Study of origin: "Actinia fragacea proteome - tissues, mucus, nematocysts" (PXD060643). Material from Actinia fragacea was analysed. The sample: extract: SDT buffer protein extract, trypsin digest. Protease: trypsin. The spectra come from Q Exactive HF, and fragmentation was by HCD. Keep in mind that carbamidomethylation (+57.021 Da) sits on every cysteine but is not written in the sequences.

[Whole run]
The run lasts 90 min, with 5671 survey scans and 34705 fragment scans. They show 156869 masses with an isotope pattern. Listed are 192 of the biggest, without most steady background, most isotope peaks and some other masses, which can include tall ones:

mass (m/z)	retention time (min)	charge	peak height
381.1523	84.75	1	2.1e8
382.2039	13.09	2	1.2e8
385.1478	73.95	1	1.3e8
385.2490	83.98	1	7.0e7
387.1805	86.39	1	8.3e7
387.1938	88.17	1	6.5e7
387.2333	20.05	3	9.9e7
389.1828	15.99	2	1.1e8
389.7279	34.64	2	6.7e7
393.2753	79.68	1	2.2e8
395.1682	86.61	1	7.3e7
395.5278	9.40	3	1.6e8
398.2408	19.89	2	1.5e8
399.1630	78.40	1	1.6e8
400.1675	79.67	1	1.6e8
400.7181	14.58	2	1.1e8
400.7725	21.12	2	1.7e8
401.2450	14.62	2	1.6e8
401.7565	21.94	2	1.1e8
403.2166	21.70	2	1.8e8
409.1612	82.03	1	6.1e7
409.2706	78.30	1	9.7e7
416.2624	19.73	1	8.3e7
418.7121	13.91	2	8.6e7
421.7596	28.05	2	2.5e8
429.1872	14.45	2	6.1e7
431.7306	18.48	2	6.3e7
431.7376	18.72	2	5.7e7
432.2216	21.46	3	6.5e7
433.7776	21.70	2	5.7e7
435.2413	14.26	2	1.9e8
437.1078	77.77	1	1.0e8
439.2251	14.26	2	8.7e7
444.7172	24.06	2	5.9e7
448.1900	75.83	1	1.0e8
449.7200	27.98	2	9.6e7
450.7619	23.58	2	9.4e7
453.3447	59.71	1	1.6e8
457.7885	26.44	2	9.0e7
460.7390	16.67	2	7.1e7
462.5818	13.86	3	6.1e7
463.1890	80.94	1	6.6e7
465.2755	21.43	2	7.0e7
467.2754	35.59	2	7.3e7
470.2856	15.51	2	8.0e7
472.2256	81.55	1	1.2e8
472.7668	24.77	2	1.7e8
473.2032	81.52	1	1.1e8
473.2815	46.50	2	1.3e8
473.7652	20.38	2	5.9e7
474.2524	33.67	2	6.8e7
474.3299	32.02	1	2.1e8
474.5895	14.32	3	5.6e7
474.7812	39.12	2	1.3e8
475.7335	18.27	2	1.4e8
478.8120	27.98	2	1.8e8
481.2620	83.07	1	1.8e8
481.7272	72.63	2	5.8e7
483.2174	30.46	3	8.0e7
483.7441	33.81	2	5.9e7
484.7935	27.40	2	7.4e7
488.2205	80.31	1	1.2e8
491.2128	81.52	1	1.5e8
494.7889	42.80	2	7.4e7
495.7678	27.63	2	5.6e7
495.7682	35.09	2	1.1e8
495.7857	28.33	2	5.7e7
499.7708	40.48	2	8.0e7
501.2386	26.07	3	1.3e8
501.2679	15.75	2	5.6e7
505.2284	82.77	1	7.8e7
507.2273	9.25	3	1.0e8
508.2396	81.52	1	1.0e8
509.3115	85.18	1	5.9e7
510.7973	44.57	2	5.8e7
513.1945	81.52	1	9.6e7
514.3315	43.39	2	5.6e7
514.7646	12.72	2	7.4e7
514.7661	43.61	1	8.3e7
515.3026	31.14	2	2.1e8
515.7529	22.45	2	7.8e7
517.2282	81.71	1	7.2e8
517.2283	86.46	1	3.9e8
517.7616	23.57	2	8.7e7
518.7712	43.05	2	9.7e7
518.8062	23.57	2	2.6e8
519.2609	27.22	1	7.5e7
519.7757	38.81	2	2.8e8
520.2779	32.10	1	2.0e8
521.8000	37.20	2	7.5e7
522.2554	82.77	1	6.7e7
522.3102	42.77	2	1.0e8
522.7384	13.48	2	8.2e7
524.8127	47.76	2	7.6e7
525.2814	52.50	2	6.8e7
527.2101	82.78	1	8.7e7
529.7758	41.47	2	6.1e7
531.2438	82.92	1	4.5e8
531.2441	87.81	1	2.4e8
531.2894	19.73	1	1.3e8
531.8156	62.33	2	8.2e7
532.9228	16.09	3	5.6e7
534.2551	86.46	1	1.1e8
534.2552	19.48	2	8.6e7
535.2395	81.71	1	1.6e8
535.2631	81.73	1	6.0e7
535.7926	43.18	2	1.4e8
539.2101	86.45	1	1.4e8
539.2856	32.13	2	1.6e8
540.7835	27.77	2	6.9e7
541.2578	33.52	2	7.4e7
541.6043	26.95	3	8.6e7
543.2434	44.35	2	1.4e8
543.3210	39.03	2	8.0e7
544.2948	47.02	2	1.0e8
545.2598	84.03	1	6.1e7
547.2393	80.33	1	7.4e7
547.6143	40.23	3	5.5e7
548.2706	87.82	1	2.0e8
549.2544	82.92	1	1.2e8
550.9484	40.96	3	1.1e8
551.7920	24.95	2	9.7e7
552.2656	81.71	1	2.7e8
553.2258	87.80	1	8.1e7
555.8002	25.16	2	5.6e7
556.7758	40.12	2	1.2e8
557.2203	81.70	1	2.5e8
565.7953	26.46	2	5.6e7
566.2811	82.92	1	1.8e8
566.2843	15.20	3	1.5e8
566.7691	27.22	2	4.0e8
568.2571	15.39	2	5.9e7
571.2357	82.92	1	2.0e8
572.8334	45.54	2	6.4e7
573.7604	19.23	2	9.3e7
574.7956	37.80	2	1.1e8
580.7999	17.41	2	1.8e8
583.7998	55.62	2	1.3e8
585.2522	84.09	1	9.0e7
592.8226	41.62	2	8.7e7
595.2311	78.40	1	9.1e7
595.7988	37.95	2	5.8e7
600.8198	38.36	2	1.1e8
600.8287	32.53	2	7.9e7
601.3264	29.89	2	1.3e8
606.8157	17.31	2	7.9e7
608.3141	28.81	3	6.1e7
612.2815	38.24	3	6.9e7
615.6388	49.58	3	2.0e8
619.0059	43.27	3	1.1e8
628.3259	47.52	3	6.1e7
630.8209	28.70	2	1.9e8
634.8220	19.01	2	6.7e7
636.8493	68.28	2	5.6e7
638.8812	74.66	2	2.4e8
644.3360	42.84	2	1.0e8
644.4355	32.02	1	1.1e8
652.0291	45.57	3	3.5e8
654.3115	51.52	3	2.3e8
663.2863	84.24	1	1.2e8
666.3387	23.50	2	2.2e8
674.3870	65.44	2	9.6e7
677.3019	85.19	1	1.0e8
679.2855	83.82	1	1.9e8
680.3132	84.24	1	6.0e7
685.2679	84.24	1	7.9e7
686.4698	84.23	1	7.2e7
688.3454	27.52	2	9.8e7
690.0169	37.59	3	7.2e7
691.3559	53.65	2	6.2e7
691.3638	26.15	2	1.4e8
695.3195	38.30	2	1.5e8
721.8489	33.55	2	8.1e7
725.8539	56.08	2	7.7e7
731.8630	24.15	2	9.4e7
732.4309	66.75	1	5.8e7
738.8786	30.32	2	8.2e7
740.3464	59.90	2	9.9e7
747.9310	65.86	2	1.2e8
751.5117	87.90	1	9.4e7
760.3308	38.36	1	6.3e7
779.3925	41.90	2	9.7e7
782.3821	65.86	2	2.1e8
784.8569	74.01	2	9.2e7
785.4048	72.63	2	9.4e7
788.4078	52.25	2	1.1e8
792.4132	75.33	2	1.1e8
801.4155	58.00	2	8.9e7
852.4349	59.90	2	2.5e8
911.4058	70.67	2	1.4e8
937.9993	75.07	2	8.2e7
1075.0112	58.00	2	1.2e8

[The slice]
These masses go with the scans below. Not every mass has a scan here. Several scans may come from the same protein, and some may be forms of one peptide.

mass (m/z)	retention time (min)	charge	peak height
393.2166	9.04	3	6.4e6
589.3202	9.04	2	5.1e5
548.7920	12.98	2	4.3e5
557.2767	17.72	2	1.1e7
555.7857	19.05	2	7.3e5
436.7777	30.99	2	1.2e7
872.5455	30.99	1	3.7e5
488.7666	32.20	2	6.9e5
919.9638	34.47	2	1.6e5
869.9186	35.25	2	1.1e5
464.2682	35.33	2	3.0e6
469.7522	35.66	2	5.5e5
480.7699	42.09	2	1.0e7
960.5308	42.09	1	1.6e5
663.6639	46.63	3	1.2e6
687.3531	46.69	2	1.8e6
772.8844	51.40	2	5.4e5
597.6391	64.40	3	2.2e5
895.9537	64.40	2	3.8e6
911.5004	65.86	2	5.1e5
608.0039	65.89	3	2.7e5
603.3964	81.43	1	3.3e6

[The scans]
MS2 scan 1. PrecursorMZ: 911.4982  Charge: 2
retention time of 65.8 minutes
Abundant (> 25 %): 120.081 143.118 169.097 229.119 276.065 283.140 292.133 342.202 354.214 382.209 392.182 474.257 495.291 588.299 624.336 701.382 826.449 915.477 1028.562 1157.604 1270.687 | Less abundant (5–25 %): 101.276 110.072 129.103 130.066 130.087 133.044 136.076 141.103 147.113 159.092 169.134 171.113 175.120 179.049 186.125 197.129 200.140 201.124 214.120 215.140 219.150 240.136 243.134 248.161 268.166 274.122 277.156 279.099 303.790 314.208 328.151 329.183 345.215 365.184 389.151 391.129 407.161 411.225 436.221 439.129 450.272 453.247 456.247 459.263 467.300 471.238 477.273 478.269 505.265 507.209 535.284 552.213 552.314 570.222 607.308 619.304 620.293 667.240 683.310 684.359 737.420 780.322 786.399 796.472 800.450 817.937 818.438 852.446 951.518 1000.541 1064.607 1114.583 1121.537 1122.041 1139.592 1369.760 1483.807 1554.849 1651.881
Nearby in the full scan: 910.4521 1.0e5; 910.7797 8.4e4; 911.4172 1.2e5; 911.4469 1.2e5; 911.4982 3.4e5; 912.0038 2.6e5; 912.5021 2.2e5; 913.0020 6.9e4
Top candidate: AVPANVLEIDVINPETK [0.99]
Interpreted peaks: 129.103 y(1)-H2O | 130.087 y(1)-NH3 | 143.118 a(2) | 147.113 y(1) | 171.113 b(2) | 248.161 y(2) | 268.166 b(3) | 283.140 internal PAN | 328.151 internal PET | 342.202 internal VLE | 382.209 internal VPAN | 436.221 b(5)-NH3 | 453.247 b(5) | 456.247 y(4)-H2O | 474.257 y(4) | 495.291 internal PANVL | 535.284 b(6)-NH3 | 552.314 b(6) | 588.299 y(5) | 624.336 internal PANVLE | 684.359 y(6)-NH3 | 701.382 y(6) | 800.450 y(7) | 817.937 y(15)-NH3²⁺ | 818.438 y(15)-NH3²⁺+i | 826.449 y(15)²⁺ | 915.477 y(8) | 1028.562 y(9) | 1139.592 y(10)-H2O | 1157.604 y(10) | 1270.687 y(11) | 1369.760 y(12) | 1483.807 y(13) | 1554.849 y(14) | 1651.881 y(15)

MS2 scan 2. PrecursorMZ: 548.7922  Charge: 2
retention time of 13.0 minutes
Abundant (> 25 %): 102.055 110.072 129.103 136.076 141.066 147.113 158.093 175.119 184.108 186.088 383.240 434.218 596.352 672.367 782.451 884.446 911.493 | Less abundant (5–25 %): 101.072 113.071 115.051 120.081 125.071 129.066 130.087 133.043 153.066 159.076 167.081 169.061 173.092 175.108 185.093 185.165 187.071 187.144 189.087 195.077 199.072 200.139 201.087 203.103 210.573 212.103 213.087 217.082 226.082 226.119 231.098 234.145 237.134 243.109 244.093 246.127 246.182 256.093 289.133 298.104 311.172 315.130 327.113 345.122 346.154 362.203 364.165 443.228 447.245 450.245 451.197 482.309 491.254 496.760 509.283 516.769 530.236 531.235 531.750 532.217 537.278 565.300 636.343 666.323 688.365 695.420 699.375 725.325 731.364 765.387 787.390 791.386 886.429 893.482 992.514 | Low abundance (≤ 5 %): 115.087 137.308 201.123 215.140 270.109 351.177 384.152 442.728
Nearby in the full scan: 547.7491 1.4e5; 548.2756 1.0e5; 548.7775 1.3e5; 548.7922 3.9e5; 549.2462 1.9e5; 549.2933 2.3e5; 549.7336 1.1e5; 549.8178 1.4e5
Top candidate: NAESVNVHVK [0.99]
Interpreted peaks: 102.055 E immonium | 110.072 H immonium | 129.103 y(1)-H2O | 130.087 y(1)-NH3 | 147.113 y(1) | 158.093 a(2) | 169.061 b(2)-NH3 | 186.088 b(2) | 246.182 y(2) | 298.104 b(3)-NH3 | 315.130 b(3) | 351.177 internal NVH | 383.240 y(3) | 384.152 b(4)-H2O | 447.245 y(8)-H2O²⁺ | 450.245 internal VNVH | 482.309 y(4) | 596.352 y(5) | 695.420 y(6) | 782.451 y(7) | 893.482 y(8)-H2O | 911.493 y(8)

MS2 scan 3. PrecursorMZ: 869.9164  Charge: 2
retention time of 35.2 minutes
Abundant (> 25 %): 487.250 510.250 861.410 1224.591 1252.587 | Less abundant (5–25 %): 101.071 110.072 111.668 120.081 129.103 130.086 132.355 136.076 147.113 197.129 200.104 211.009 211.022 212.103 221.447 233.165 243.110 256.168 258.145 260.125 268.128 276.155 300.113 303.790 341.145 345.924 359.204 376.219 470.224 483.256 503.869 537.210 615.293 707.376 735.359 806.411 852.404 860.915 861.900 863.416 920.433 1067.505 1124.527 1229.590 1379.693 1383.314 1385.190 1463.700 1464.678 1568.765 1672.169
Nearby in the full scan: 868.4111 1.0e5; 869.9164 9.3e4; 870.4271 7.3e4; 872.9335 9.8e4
Top candidate: unknown

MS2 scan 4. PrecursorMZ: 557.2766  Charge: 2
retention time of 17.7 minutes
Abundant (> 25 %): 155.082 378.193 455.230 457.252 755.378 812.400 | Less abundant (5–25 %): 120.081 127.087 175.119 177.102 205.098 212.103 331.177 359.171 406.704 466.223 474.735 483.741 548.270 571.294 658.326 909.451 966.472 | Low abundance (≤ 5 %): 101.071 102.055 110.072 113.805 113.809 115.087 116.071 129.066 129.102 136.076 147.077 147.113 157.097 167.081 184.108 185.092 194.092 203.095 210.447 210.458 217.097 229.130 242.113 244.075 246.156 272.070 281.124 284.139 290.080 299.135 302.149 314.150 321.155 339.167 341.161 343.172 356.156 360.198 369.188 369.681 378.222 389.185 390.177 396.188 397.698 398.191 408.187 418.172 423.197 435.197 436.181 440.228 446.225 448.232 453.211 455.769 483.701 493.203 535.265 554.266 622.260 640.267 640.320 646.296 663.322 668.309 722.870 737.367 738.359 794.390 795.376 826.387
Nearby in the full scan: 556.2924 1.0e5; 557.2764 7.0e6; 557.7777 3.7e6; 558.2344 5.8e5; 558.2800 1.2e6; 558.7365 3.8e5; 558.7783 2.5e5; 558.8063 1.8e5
Top candidate: FGPGPSNPNAR [0.99]
Interpreted peaks: 120.081 F immonium | 127.087 internal GP-CO | 155.082 internal GP | 157.097 internal PS-CO | 167.081 internal PS-H2O | 175.119 y(1) | 177.102 a(2) | 184.108 internal NP-CO | 185.092 internal PS | 205.098 b(2) | 212.103 internal NP | 229.130 y(2)-NH3 | 242.113 internal GPS | 246.156 y(2) | 281.124 internal PSN-H2O | 284.139 b(3)-H2O | 299.135 internal PSN | 302.149 b(3) | 321.155 y(6)-NH3²⁺ | 331.177 a(4) | 339.167 internal PGPS | 341.161 b(4)-H2O | 343.172 y(3)-NH3 | 356.156 internal GPSN | 359.171 b(4) | 360.198 y(3) | 369.188 y(7)-H2O²⁺ | 369.681 y(7)-NH3²⁺ | 378.193 y(7)²⁺ | 396.188 internal PSNP | 397.698 y(8)-H2O²⁺ | 398.191 y(8)-NH3²⁺ | 406.704 y(8)²⁺ | 440.228 y(4)-NH3 | 446.225 y(9)-H2O²⁺ | 453.211 internal PGPSN | 455.230 y(9)²⁺ | 457.252 y(4) | 474.735 y(10)-H2O²⁺ | 483.741 y(10)²⁺ | 548.270 parent-H2O²⁺ | 554.266 y(5)-NH3 | 571.294 y(5) | 640.267 b(7)-NH3 | 640.320 y(6)-H2O | 658.326 y(6) | 737.367 y(7)-H2O | 738.359 y(7)-NH3 | 755.378 y(7) | 794.390 y(8)-H2O | 795.376 y(8)-NH3 | 812.400 y(8) | 909.451 y(9) | 966.472 y(10)

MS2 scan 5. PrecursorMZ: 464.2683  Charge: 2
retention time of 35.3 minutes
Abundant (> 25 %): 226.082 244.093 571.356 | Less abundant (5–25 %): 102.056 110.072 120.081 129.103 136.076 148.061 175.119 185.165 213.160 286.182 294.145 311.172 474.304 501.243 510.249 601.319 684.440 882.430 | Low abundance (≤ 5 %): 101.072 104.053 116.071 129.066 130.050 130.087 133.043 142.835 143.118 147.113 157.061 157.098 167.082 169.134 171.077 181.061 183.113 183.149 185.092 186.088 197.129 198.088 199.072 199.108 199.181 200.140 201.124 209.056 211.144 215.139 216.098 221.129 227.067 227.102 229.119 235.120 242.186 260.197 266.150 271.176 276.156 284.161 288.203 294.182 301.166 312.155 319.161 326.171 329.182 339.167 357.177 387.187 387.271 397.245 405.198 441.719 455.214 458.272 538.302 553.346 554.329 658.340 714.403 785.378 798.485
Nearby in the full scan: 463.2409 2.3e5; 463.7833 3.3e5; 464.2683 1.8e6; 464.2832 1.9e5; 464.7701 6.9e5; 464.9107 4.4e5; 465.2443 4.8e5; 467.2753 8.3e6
Top candidate: ENIPSVLR [0.99]
Interpreted peaks: 102.056 a(1) | 157.098 internal PS-CO | 167.082 internal PS-H2O | 175.119 y(1) | 183.149 internal IP-CO | 185.092 internal PS | 185.165 internal VL-CO | 211.144 internal IP | 213.160 internal VL | 216.098 a(2) | 226.082 b(2)-H2O | 227.067 b(2)-NH3 | 244.093 b(2) | 266.150 internal PSV-H2O | 271.176 y(2)-NH3 | 284.161 internal PSV | 286.182 y(5)²⁺ | 288.203 y(2) | 329.182 a(3) | 339.167 b(3)-H2O | 357.177 b(3) | 387.271 y(3) | 397.245 internal IPSV | 474.304 y(4) | 553.346 y(5)-H2O | 554.329 y(5)-NH3 | 571.356 y(5) | 684.440 y(6) | 798.485 y(7)

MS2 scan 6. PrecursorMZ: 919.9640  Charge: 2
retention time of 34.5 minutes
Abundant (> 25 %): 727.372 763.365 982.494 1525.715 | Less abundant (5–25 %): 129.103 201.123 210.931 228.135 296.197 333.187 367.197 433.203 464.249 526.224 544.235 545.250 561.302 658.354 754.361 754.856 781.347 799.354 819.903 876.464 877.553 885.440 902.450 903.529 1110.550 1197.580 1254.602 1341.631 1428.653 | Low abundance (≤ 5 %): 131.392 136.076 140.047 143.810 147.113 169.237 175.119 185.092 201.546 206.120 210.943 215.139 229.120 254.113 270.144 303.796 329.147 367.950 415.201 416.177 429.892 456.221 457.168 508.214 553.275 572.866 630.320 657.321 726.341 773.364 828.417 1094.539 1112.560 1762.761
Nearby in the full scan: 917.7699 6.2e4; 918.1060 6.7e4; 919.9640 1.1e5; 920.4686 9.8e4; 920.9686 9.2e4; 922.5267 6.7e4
Top candidate: ISIPSSGSQPGTPPAEGTR [0.99]
Interpreted peaks: 175.119 y(1) | 185.092 internal PS | 201.123 b(2) | 296.197 b(3)-H2O | 329.147 internal PSSG | 333.187 y(3) | 367.197 internal TPPA | 416.177 internal PSSGS | 544.235 internal PSSGSQ | 630.320 y(6) | 727.372 y(7) | 754.361 y(16)-H2O²⁺ | 754.856 y(16)-NH3²⁺ | 763.365 y(16)²⁺ | 819.903 y(17)²⁺ | 828.417 y(8) | 885.440 y(9) | 982.494 y(10) | 1094.539 b(12)-H2O | 1110.550 y(11) | 1112.560 b(12) | 1197.580 y(12) | 1254.602 y(13) | 1341.631 y(14) | 1428.653 y(15) | 1525.715 y(16)

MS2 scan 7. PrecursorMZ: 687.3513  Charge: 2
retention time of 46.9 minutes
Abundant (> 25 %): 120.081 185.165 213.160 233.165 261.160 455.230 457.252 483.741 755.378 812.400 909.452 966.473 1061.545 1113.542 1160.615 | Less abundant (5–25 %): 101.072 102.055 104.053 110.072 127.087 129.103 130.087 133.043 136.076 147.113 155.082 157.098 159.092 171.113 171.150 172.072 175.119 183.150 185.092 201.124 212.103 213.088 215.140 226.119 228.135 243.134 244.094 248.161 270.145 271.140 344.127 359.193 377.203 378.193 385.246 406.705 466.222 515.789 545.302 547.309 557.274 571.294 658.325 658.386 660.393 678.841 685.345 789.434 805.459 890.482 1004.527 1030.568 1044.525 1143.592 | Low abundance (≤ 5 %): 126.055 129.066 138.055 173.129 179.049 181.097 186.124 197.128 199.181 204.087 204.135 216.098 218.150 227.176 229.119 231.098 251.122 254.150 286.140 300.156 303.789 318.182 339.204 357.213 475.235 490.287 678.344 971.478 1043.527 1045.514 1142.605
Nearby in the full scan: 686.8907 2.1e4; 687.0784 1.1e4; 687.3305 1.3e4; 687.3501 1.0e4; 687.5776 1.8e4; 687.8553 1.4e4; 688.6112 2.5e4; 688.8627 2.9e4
Against scan 4, this peptide measures about 260.15 Da heavier. The peaks in common include scan 4's y(7), y(7)²⁺, y(8), y(8)²⁺, y(9), y(9)²⁺, y(10) and y(10)²⁺.
Top candidate: FLFGPGPSNPNAR [0.99]
Interpreted peaks: 120.081 F immonium | 175.119 y(1) | 212.103 internal GPG | 233.165 a(2) | 261.160 b(2) | 318.182 internal LFG | 378.193 y(7)²⁺ | 406.705 y(8)²⁺ | 455.230 y(9)²⁺ | 457.252 y(4) | 483.741 y(10)²⁺ | 557.274 y(11)²⁺ | 571.294 y(5) | 658.325 y(6) | 678.344 parent-H2O²⁺ | 678.841 parent-NH3²⁺ | 755.378 y(7) | 812.400 y(8) | 909.452 y(9) | 966.473 y(10) | 1113.542 y(11)

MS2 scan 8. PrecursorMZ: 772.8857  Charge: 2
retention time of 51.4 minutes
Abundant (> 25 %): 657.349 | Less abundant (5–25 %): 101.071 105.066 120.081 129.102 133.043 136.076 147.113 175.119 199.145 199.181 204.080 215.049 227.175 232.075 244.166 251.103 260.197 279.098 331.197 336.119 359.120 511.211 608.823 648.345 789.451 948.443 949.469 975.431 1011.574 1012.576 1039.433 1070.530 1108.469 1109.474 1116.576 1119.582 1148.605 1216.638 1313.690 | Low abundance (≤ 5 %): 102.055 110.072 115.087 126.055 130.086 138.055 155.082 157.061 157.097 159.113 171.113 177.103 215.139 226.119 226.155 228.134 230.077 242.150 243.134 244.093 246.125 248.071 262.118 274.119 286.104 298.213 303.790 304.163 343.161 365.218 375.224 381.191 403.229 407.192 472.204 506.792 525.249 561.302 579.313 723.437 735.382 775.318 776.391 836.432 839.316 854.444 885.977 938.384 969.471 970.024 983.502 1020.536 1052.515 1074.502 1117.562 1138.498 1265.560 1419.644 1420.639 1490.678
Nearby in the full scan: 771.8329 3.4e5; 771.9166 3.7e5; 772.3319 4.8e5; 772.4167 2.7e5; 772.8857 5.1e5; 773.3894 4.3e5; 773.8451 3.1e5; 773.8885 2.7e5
Top candidate: ACPPGICPITFSPK [0.99]
Interpreted peaks: 120.081 F immonium | 129.102 y(1)-H2O | 130.086 y(1)-NH3 | 133.043 C(cam) immonium | 147.113 y(1) | 204.080 a(2) | 226.155 y(2)-H2O | 232.075 b(2) | 244.166 y(2) | 331.197 y(3) | 365.218 internal PPGI | 525.249 internal PPGIC | 561.302 y(5)-H2O | 579.313 y(5) | 608.823 y(11)²⁺ | 648.345 y(12)-H2O²⁺ | 657.349 y(12)²⁺ | 789.451 y(7) | 948.443 b(9)-H2O | 1119.582 y(10) | 1216.638 y(11) | 1313.690 y(12)

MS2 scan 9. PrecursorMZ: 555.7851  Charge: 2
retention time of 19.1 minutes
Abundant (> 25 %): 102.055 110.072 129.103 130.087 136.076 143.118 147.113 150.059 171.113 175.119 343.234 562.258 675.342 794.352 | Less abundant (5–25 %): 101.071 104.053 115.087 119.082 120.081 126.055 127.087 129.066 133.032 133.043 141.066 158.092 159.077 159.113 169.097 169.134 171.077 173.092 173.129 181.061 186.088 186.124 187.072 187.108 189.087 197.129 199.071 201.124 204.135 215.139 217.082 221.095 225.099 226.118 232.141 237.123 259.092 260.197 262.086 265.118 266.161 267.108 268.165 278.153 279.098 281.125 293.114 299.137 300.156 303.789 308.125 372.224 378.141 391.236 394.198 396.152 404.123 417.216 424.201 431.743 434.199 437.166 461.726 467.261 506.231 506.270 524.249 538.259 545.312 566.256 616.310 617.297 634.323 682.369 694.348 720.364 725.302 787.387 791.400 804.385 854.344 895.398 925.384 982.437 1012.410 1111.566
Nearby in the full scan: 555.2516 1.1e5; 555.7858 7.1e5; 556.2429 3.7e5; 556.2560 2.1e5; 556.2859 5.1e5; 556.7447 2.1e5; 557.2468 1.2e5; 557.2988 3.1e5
Top candidate: GLEEHKPVAM [0.99]
Interpreted peaks: 102.055 E immonium | 104.053 M immonium | 110.072 H immonium | 143.118 a(2) | 150.059 y(1) | 171.113 b(2) | 221.095 y(2) | 268.165 internal PVA | 300.156 b(3) | 378.141 internal EEH-H2O | 396.152 internal EEH | 417.216 y(4) | 461.726 y(8)-H2O²⁺ | 524.249 internal EEHK | 538.259 a(5) | 545.312 y(5) | 566.256 b(5) | 682.369 y(6) | 694.348 b(6) | 791.400 b(7)

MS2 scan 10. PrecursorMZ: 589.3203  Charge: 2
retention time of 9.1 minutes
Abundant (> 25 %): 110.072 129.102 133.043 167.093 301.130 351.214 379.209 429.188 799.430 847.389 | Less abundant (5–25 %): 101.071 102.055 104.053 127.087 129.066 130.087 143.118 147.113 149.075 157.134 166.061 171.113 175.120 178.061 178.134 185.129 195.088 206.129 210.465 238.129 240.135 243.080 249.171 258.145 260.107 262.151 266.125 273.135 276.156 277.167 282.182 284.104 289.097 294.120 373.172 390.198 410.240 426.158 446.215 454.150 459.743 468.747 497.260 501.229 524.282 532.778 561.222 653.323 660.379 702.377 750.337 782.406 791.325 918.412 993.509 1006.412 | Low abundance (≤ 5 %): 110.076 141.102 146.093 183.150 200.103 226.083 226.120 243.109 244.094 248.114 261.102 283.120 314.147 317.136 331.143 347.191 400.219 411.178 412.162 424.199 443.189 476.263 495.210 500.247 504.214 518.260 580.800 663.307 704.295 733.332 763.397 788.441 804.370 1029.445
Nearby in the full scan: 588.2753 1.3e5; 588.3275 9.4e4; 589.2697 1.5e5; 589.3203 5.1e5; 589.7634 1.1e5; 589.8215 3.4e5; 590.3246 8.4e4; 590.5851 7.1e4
Top candidate: IAGHPLAQNEK [0.99]
Interpreted peaks: 101.071 Q immonium | 102.055 E immonium | 110.072 H immonium | 129.102 y(1)-H2O | 130.087 y(1)-NH3 | 147.113 y(1) | 157.134 a(2) | 185.129 b(2) | 258.145 y(2)-H2O | 266.125 internal AGH | 276.156 y(2) | 282.182 internal PLA | 314.147 internal AQN | 351.214 a(4) | 373.172 y(3)-NH3 | 379.209 b(4) | 390.198 y(3) | 400.219 y(7)²⁺ | 410.240 internal PLAQ | 443.189 internal AQNE | 459.743 y(8)-H2O²⁺ | 468.747 y(8)²⁺ | 476.263 b(5) | 497.260 y(9)²⁺ | 500.247 y(4)-H2O | 501.229 y(4)-NH3 | 518.260 y(4) | 524.282 internal PLAQN | 532.778 y(10)²⁺ | 653.323 internal PLAQNE | 660.379 b(7) | 702.377 y(6) | 782.406 y(7)-NH3 | 788.441 b(8) | 799.430 y(7) | 993.509 y(9)
Looks chimeric with: MQNAEQEAEK (2+, m/z 589.26): 260.107 b(2) | 347.191 y(3) | 733.332 y(6) | 804.370 y(7) | 918.412 y(8)

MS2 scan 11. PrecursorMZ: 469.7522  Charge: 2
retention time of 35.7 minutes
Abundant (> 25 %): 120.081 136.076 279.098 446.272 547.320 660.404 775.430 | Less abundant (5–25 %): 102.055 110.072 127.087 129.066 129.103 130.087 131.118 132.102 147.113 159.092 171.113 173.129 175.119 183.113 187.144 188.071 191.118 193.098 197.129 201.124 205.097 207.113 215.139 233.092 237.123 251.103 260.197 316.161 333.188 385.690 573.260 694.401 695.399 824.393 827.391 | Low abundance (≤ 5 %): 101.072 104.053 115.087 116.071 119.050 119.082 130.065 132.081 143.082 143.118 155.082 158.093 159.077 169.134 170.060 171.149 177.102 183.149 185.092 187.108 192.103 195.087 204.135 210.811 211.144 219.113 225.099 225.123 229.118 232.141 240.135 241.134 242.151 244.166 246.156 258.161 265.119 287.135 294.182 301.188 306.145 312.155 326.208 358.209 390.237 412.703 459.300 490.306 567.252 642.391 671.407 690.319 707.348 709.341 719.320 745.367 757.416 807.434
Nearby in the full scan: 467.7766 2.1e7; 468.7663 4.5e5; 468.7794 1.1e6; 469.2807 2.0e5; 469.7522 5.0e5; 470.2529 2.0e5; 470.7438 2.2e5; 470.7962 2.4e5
Top candidate: YDLTISAR [0.99]
Interpreted peaks: 136.076 Y immonium | 158.093 y(1)-NH3 | 159.077 internal SA | 173.129 internal IS-CO | 175.119 y(1) | 183.113 internal IS-H2O | 187.144 internal LT-CO | 197.129 internal LT-H2O | 201.124 internal IS | 215.139 internal LT | 229.118 internal DL | 246.156 y(2) | 251.103 a(2) | 279.098 b(2) | 316.161 y(3)-NH3 | 333.188 y(3) | 446.272 y(4) | 547.320 y(5) | 642.391 y(6)-H2O | 660.404 y(6) | 757.416 y(7)-H2O | 775.430 y(7)

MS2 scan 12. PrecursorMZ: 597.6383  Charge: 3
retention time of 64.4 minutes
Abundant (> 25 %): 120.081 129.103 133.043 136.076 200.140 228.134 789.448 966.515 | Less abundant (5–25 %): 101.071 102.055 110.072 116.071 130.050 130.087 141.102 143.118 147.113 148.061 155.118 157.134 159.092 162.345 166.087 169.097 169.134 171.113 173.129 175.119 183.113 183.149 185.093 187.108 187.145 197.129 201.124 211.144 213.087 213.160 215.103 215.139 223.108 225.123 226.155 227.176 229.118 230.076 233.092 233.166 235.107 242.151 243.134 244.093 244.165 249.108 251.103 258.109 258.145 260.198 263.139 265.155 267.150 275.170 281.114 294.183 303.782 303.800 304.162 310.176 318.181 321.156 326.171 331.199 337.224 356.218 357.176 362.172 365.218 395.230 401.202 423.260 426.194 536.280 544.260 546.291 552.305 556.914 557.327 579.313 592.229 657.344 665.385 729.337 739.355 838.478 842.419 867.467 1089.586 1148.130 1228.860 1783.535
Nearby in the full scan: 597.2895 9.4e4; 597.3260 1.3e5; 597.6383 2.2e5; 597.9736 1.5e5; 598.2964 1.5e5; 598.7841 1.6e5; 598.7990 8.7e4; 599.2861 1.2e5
Relative to scan 8, the neutral mass is about 246.14 Da heavier. The peaks in common include that scan's y(1), y(2), y(3), y(5), y(7) and y(12)²⁺.
Top candidate: VFACPPGICPITFSPK [0.99]
Interpreted peaks: 120.081 F immonium | 129.103 y(1)-H2O | 130.087 y(1)-NH3 | 133.043 C(cam) immonium | 147.113 y(1) | 226.155 y(2)-H2O | 244.165 y(2) | 318.181 b(3) | 331.199 y(3) | 395.230 y(7)²⁺ | 579.313 y(5) | 657.344 y(12)²⁺ | 729.337 b(7) | 789.448 y(7) | 842.419 b(8)

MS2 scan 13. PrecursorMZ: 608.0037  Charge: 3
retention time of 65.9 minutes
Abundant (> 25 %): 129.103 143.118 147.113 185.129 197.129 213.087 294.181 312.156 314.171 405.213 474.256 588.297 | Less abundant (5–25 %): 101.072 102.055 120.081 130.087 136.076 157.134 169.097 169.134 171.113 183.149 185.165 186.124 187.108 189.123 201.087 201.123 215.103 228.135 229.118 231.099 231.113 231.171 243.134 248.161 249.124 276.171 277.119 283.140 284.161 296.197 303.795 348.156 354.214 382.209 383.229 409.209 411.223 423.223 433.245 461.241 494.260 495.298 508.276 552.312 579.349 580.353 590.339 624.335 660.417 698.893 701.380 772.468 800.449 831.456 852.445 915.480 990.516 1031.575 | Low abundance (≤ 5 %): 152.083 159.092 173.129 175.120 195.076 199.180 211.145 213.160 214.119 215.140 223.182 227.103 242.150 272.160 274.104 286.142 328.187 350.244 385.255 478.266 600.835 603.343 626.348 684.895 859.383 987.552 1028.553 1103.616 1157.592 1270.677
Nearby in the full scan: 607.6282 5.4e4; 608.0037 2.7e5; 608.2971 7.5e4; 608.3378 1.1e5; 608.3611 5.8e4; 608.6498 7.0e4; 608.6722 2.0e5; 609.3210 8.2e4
Same neutral mass as scan 1, in a different charge state and at about the same time. Shared peaks include that scan's y(4), y(5), y(6), y(7), y(8), y(9), y(10) and y(11).
Top candidate: AVPANVLEIDVINPETK [0.99]
Interpreted peaks: 102.055 E immonium | 129.103 y(1)-H2O | 130.087 y(1)-NH3 | 143.118 a(2) | 147.113 y(1) | 171.113 b(2) | 229.118 y(4)-NH3²⁺ | 248.161 y(2) | 286.142 y(5)-NH3²⁺ | 474.256 y(4) | 552.312 b(6) | 588.297 y(5) | 701.380 y(6) | 800.449 y(7) | 915.480 y(8) | 1028.553 y(9) | 1103.616 b(11)-H2O | 1157.592 y(10) | 1270.677 y(11)

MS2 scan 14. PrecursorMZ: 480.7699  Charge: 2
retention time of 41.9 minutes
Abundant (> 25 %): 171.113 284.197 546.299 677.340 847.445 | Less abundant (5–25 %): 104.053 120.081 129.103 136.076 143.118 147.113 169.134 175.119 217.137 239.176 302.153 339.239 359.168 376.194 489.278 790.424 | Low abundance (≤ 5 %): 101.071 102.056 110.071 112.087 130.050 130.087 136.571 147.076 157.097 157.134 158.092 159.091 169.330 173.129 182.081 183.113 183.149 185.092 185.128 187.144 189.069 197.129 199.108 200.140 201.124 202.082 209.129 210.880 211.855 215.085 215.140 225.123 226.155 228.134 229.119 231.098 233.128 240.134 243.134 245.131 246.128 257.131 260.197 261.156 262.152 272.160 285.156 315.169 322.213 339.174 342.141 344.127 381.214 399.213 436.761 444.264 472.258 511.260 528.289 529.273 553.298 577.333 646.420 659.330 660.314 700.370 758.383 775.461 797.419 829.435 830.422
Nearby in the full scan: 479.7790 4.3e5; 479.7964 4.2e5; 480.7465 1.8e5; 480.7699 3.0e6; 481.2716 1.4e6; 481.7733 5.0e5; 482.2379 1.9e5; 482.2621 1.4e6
Top candidate: IGLMGLNSR [0.99]
Interpreted peaks: 104.053 M immonium | 112.087 R-NH3 immonium | 143.118 a(2) | 158.092 y(1)-NH3 | 171.113 b(2) | 175.119 y(1) | 189.069 internal MG | 200.140 internal LN-CO | 202.082 internal NS | 217.137 internal LM-CO | 228.134 internal LN | 245.131 internal LM | 262.152 y(2) | 284.197 b(3) | 285.156 internal GLN | 302.153 internal GLM | 315.169 internal LNS | 339.174 y(6)²⁺ | 359.168 y(3)-NH3 | 376.194 y(3) | 444.264 a(5) | 472.258 b(5) | 489.278 y(4) | 528.289 y(5)-H2O | 529.273 y(5)-NH3 | 546.299 y(5) | 659.330 y(6)-H2O | 660.314 y(6)-NH3 | 677.340 y(6) | 790.424 y(7) | 829.435 y(8)-H2O | 830.422 y(8)-NH3 | 847.445 y(8)

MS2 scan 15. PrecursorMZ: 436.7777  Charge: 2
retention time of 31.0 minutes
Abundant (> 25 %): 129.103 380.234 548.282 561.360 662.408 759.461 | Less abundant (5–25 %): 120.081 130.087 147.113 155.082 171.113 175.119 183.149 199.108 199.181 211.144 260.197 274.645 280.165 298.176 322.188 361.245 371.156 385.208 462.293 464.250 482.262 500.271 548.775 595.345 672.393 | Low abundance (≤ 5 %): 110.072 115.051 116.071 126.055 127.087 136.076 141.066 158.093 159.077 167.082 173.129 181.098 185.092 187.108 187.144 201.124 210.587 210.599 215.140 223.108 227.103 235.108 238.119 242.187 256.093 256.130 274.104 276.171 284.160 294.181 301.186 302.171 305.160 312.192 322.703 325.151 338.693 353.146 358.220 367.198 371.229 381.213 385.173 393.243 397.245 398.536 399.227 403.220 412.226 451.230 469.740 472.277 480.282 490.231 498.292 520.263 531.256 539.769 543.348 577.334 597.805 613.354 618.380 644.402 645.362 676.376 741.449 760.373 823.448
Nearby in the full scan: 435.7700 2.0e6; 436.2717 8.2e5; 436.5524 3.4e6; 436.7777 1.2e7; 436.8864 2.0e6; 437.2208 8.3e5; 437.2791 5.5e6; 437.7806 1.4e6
Top candidate: LPTVTTIK [0.99]
Interpreted peaks: 129.103 y(1)-H2O | 130.087 y(1)-NH3 | 147.113 y(1) | 171.113 internal PT-CO | 173.129 internal TV-CO | 181.098 internal PT-H2O | 183.149 a(2) | 187.144 internal TI-CO | 199.108 internal PT | 201.124 internal TV | 211.144 b(2) | 215.140 internal TI | 242.187 y(2)-H2O | 260.197 y(2) | 280.165 internal PTV-H2O | 284.160 internal TVT-H2O | 294.181 b(3)-H2O | 298.176 internal PTV | 302.171 internal TVT | 312.192 b(3) | 322.703 y(6)-H2O²⁺ | 361.245 y(3) | 371.229 y(7)-H2O²⁺ | 380.234 y(7)²⁺ | 399.227 internal PTVT | 403.220 internal TVTT | 462.293 y(4) | 500.271 internal PTVTT | 543.348 y(5)-H2O | 561.360 y(5) | 595.345 b(6)-H2O | 613.354 b(6) | 644.402 y(6)-H2O | 662.408 y(6) | 741.449 y(7)-H2O | 759.461 y(7)
Looks chimeric with: GGPGTDFKPEFR (3+, m/z 436.55): 115.051 b(2) | 175.119 y(1) | 322.188 y(2) | 451.230 y(3) | 548.282 y(4) | 676.376 y(5) | 823.448 y(6)

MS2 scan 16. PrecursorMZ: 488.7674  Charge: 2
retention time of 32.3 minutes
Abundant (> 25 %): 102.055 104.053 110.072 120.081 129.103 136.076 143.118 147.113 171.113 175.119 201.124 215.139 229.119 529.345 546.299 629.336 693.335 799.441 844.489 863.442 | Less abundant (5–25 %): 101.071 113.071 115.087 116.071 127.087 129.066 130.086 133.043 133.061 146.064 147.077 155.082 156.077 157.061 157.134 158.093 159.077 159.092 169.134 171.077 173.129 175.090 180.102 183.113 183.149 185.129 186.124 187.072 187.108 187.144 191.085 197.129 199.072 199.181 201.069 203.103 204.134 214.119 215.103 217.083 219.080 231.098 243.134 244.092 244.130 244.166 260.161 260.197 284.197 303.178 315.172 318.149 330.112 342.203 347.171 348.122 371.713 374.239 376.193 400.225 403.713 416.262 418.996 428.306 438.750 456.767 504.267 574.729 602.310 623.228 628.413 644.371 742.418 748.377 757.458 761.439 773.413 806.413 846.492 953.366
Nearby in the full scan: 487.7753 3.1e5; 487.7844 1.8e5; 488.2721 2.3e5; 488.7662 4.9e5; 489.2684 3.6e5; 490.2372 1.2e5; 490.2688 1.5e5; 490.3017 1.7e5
Relative to scan 14, this peptide measures about 16.00 Da heavier. The peaks in common include that scan's b(2), b(3), y(1), y(3) and y(5). Moved by the same mass, divided by the ion's charge: scan 14's y(6) to 693.335, y(6)²⁺ to 347.171, y(7) to 806.413, y(8) to 863.442.
Top candidate: IGLM(+15.99)GLNSR [0.99]
Interpreted peaks: 104.053 M immonium | 143.118 a(2) | 158.093 y(1)-NH3 | 171.113 b(2) | 175.119 y(1) | 284.197 b(3) | 315.172 y(6)-CH4SO²⁺ | 318.149 internal GLM(+15.99) | 347.171 y(6)²⁺ | 371.713 y(7)-CH4SO²⁺ | 376.193 y(3) | 403.713 y(7)²⁺ | 456.767 parent-CH4SO²⁺ | 546.299 y(5) | 629.336 y(6)-CH4SO | 693.335 y(6) | 742.418 y(7)-CH4SO | 799.441 y(8)-CH4SO | 806.413 y(7) | 863.442 y(8)

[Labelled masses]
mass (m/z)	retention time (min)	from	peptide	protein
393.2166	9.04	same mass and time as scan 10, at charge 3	IAGHPLAQNEK	Sorting nexin-3 (A0A6P8GYY9)
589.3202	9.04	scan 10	IAGHPLAQNEK	Sorting nexin-3 (A0A6P8GYY9)
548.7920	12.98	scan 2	NAESVNVHVK	Apoptotic chromatin condensation inducer in the nucleus-like isoform X1 (A0A6P8H7U3)
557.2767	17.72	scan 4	FGPGPSNPNAR	Alanine--glyoxylate aminotransferase (A0A6P8ICF4)
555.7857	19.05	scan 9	GLEEHKPVAM	Alanine--glyoxylate aminotransferase (A0A6P8ICF4)
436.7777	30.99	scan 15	LPTVTTIK	Alanine--glyoxylate aminotransferase (A0A6P8ICF4)
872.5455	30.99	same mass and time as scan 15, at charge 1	LPTVTTIK	Alanine--glyoxylate aminotransferase (A0A6P8ICF4)
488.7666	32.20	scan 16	IGLM(+15.99)GLNSR	Alanine--glyoxylate aminotransferase (A0A6P8ICF4)
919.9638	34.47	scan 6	ISIPSSGSQPGTPPAEGTR	Apoptotic chromatin condensation inducer in the nucleus-like isoform X1 (A0A6P8H7U3)
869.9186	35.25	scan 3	unknown	-
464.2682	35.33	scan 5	ENIPSVLR	Alanine--glyoxylate aminotransferase (A0A6P8ICF4)
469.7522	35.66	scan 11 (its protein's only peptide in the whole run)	YDLTISAR	Uncharacterized protein LOC116288135 isoform X1 (A0A6P8H2V5) (rests on one peptide)
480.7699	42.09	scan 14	IGLMGLNSR	Alanine--glyoxylate aminotransferase (A0A6P8ICF4)
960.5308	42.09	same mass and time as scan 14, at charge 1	IGLMGLNSR	Alanine--glyoxylate aminotransferase (A0A6P8ICF4)
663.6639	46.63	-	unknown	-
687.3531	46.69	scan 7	FLFGPGPSNPNAR	Alanine--glyoxylate aminotransferase (A0A6P8ICF4)
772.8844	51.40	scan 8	ACPPGICPITFSPK	Alanine--glyoxylate aminotransferase (A0A6P8ICF4)
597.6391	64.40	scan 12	VFACPPGICPITFSPK	Alanine--glyoxylate aminotransferase (A0A6P8ICF4)
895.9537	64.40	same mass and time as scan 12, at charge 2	VFACPPGICPITFSPK	Alanine--glyoxylate aminotransferase (A0A6P8ICF4)
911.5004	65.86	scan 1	AVPANVLEIDVINPETK	Sorting nexin-3 (A0A6P8GYY9)
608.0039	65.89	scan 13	AVPANVLEIDVINPETK	Sorting nexin-3 (A0A6P8GYY9)
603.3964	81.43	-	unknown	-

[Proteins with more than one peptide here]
- Scans 1, 10 and 13: 2 peptides of Sorting nexin-3 (LOC116286972, A0A6P8GYY9, Actinia tenebrosa). These scans cover residues 28-44 and 134-144 of its 167 residues.
- Scans 2 and 6: 2 peptides of Apoptotic chromatin condensation inducer in the nucleus-like isoform X1 (LOC116289686, A0A6P8H7U3, Actinia tenebrosa). These scans cover residues 587-605 and 759-768 of its 1007 residues.
- Scans 4, 5, 7, 8, 9, 12, 14, 15 and 16: 8 peptides of Alanine--glyoxylate aminotransferase (LOC116300507, A0A6P8ICF4, Actinia tenebrosa). These scans cover residues 28-40, 146-155, 214-229, 322-329, 366-374 and 376-383 of its 396 residues.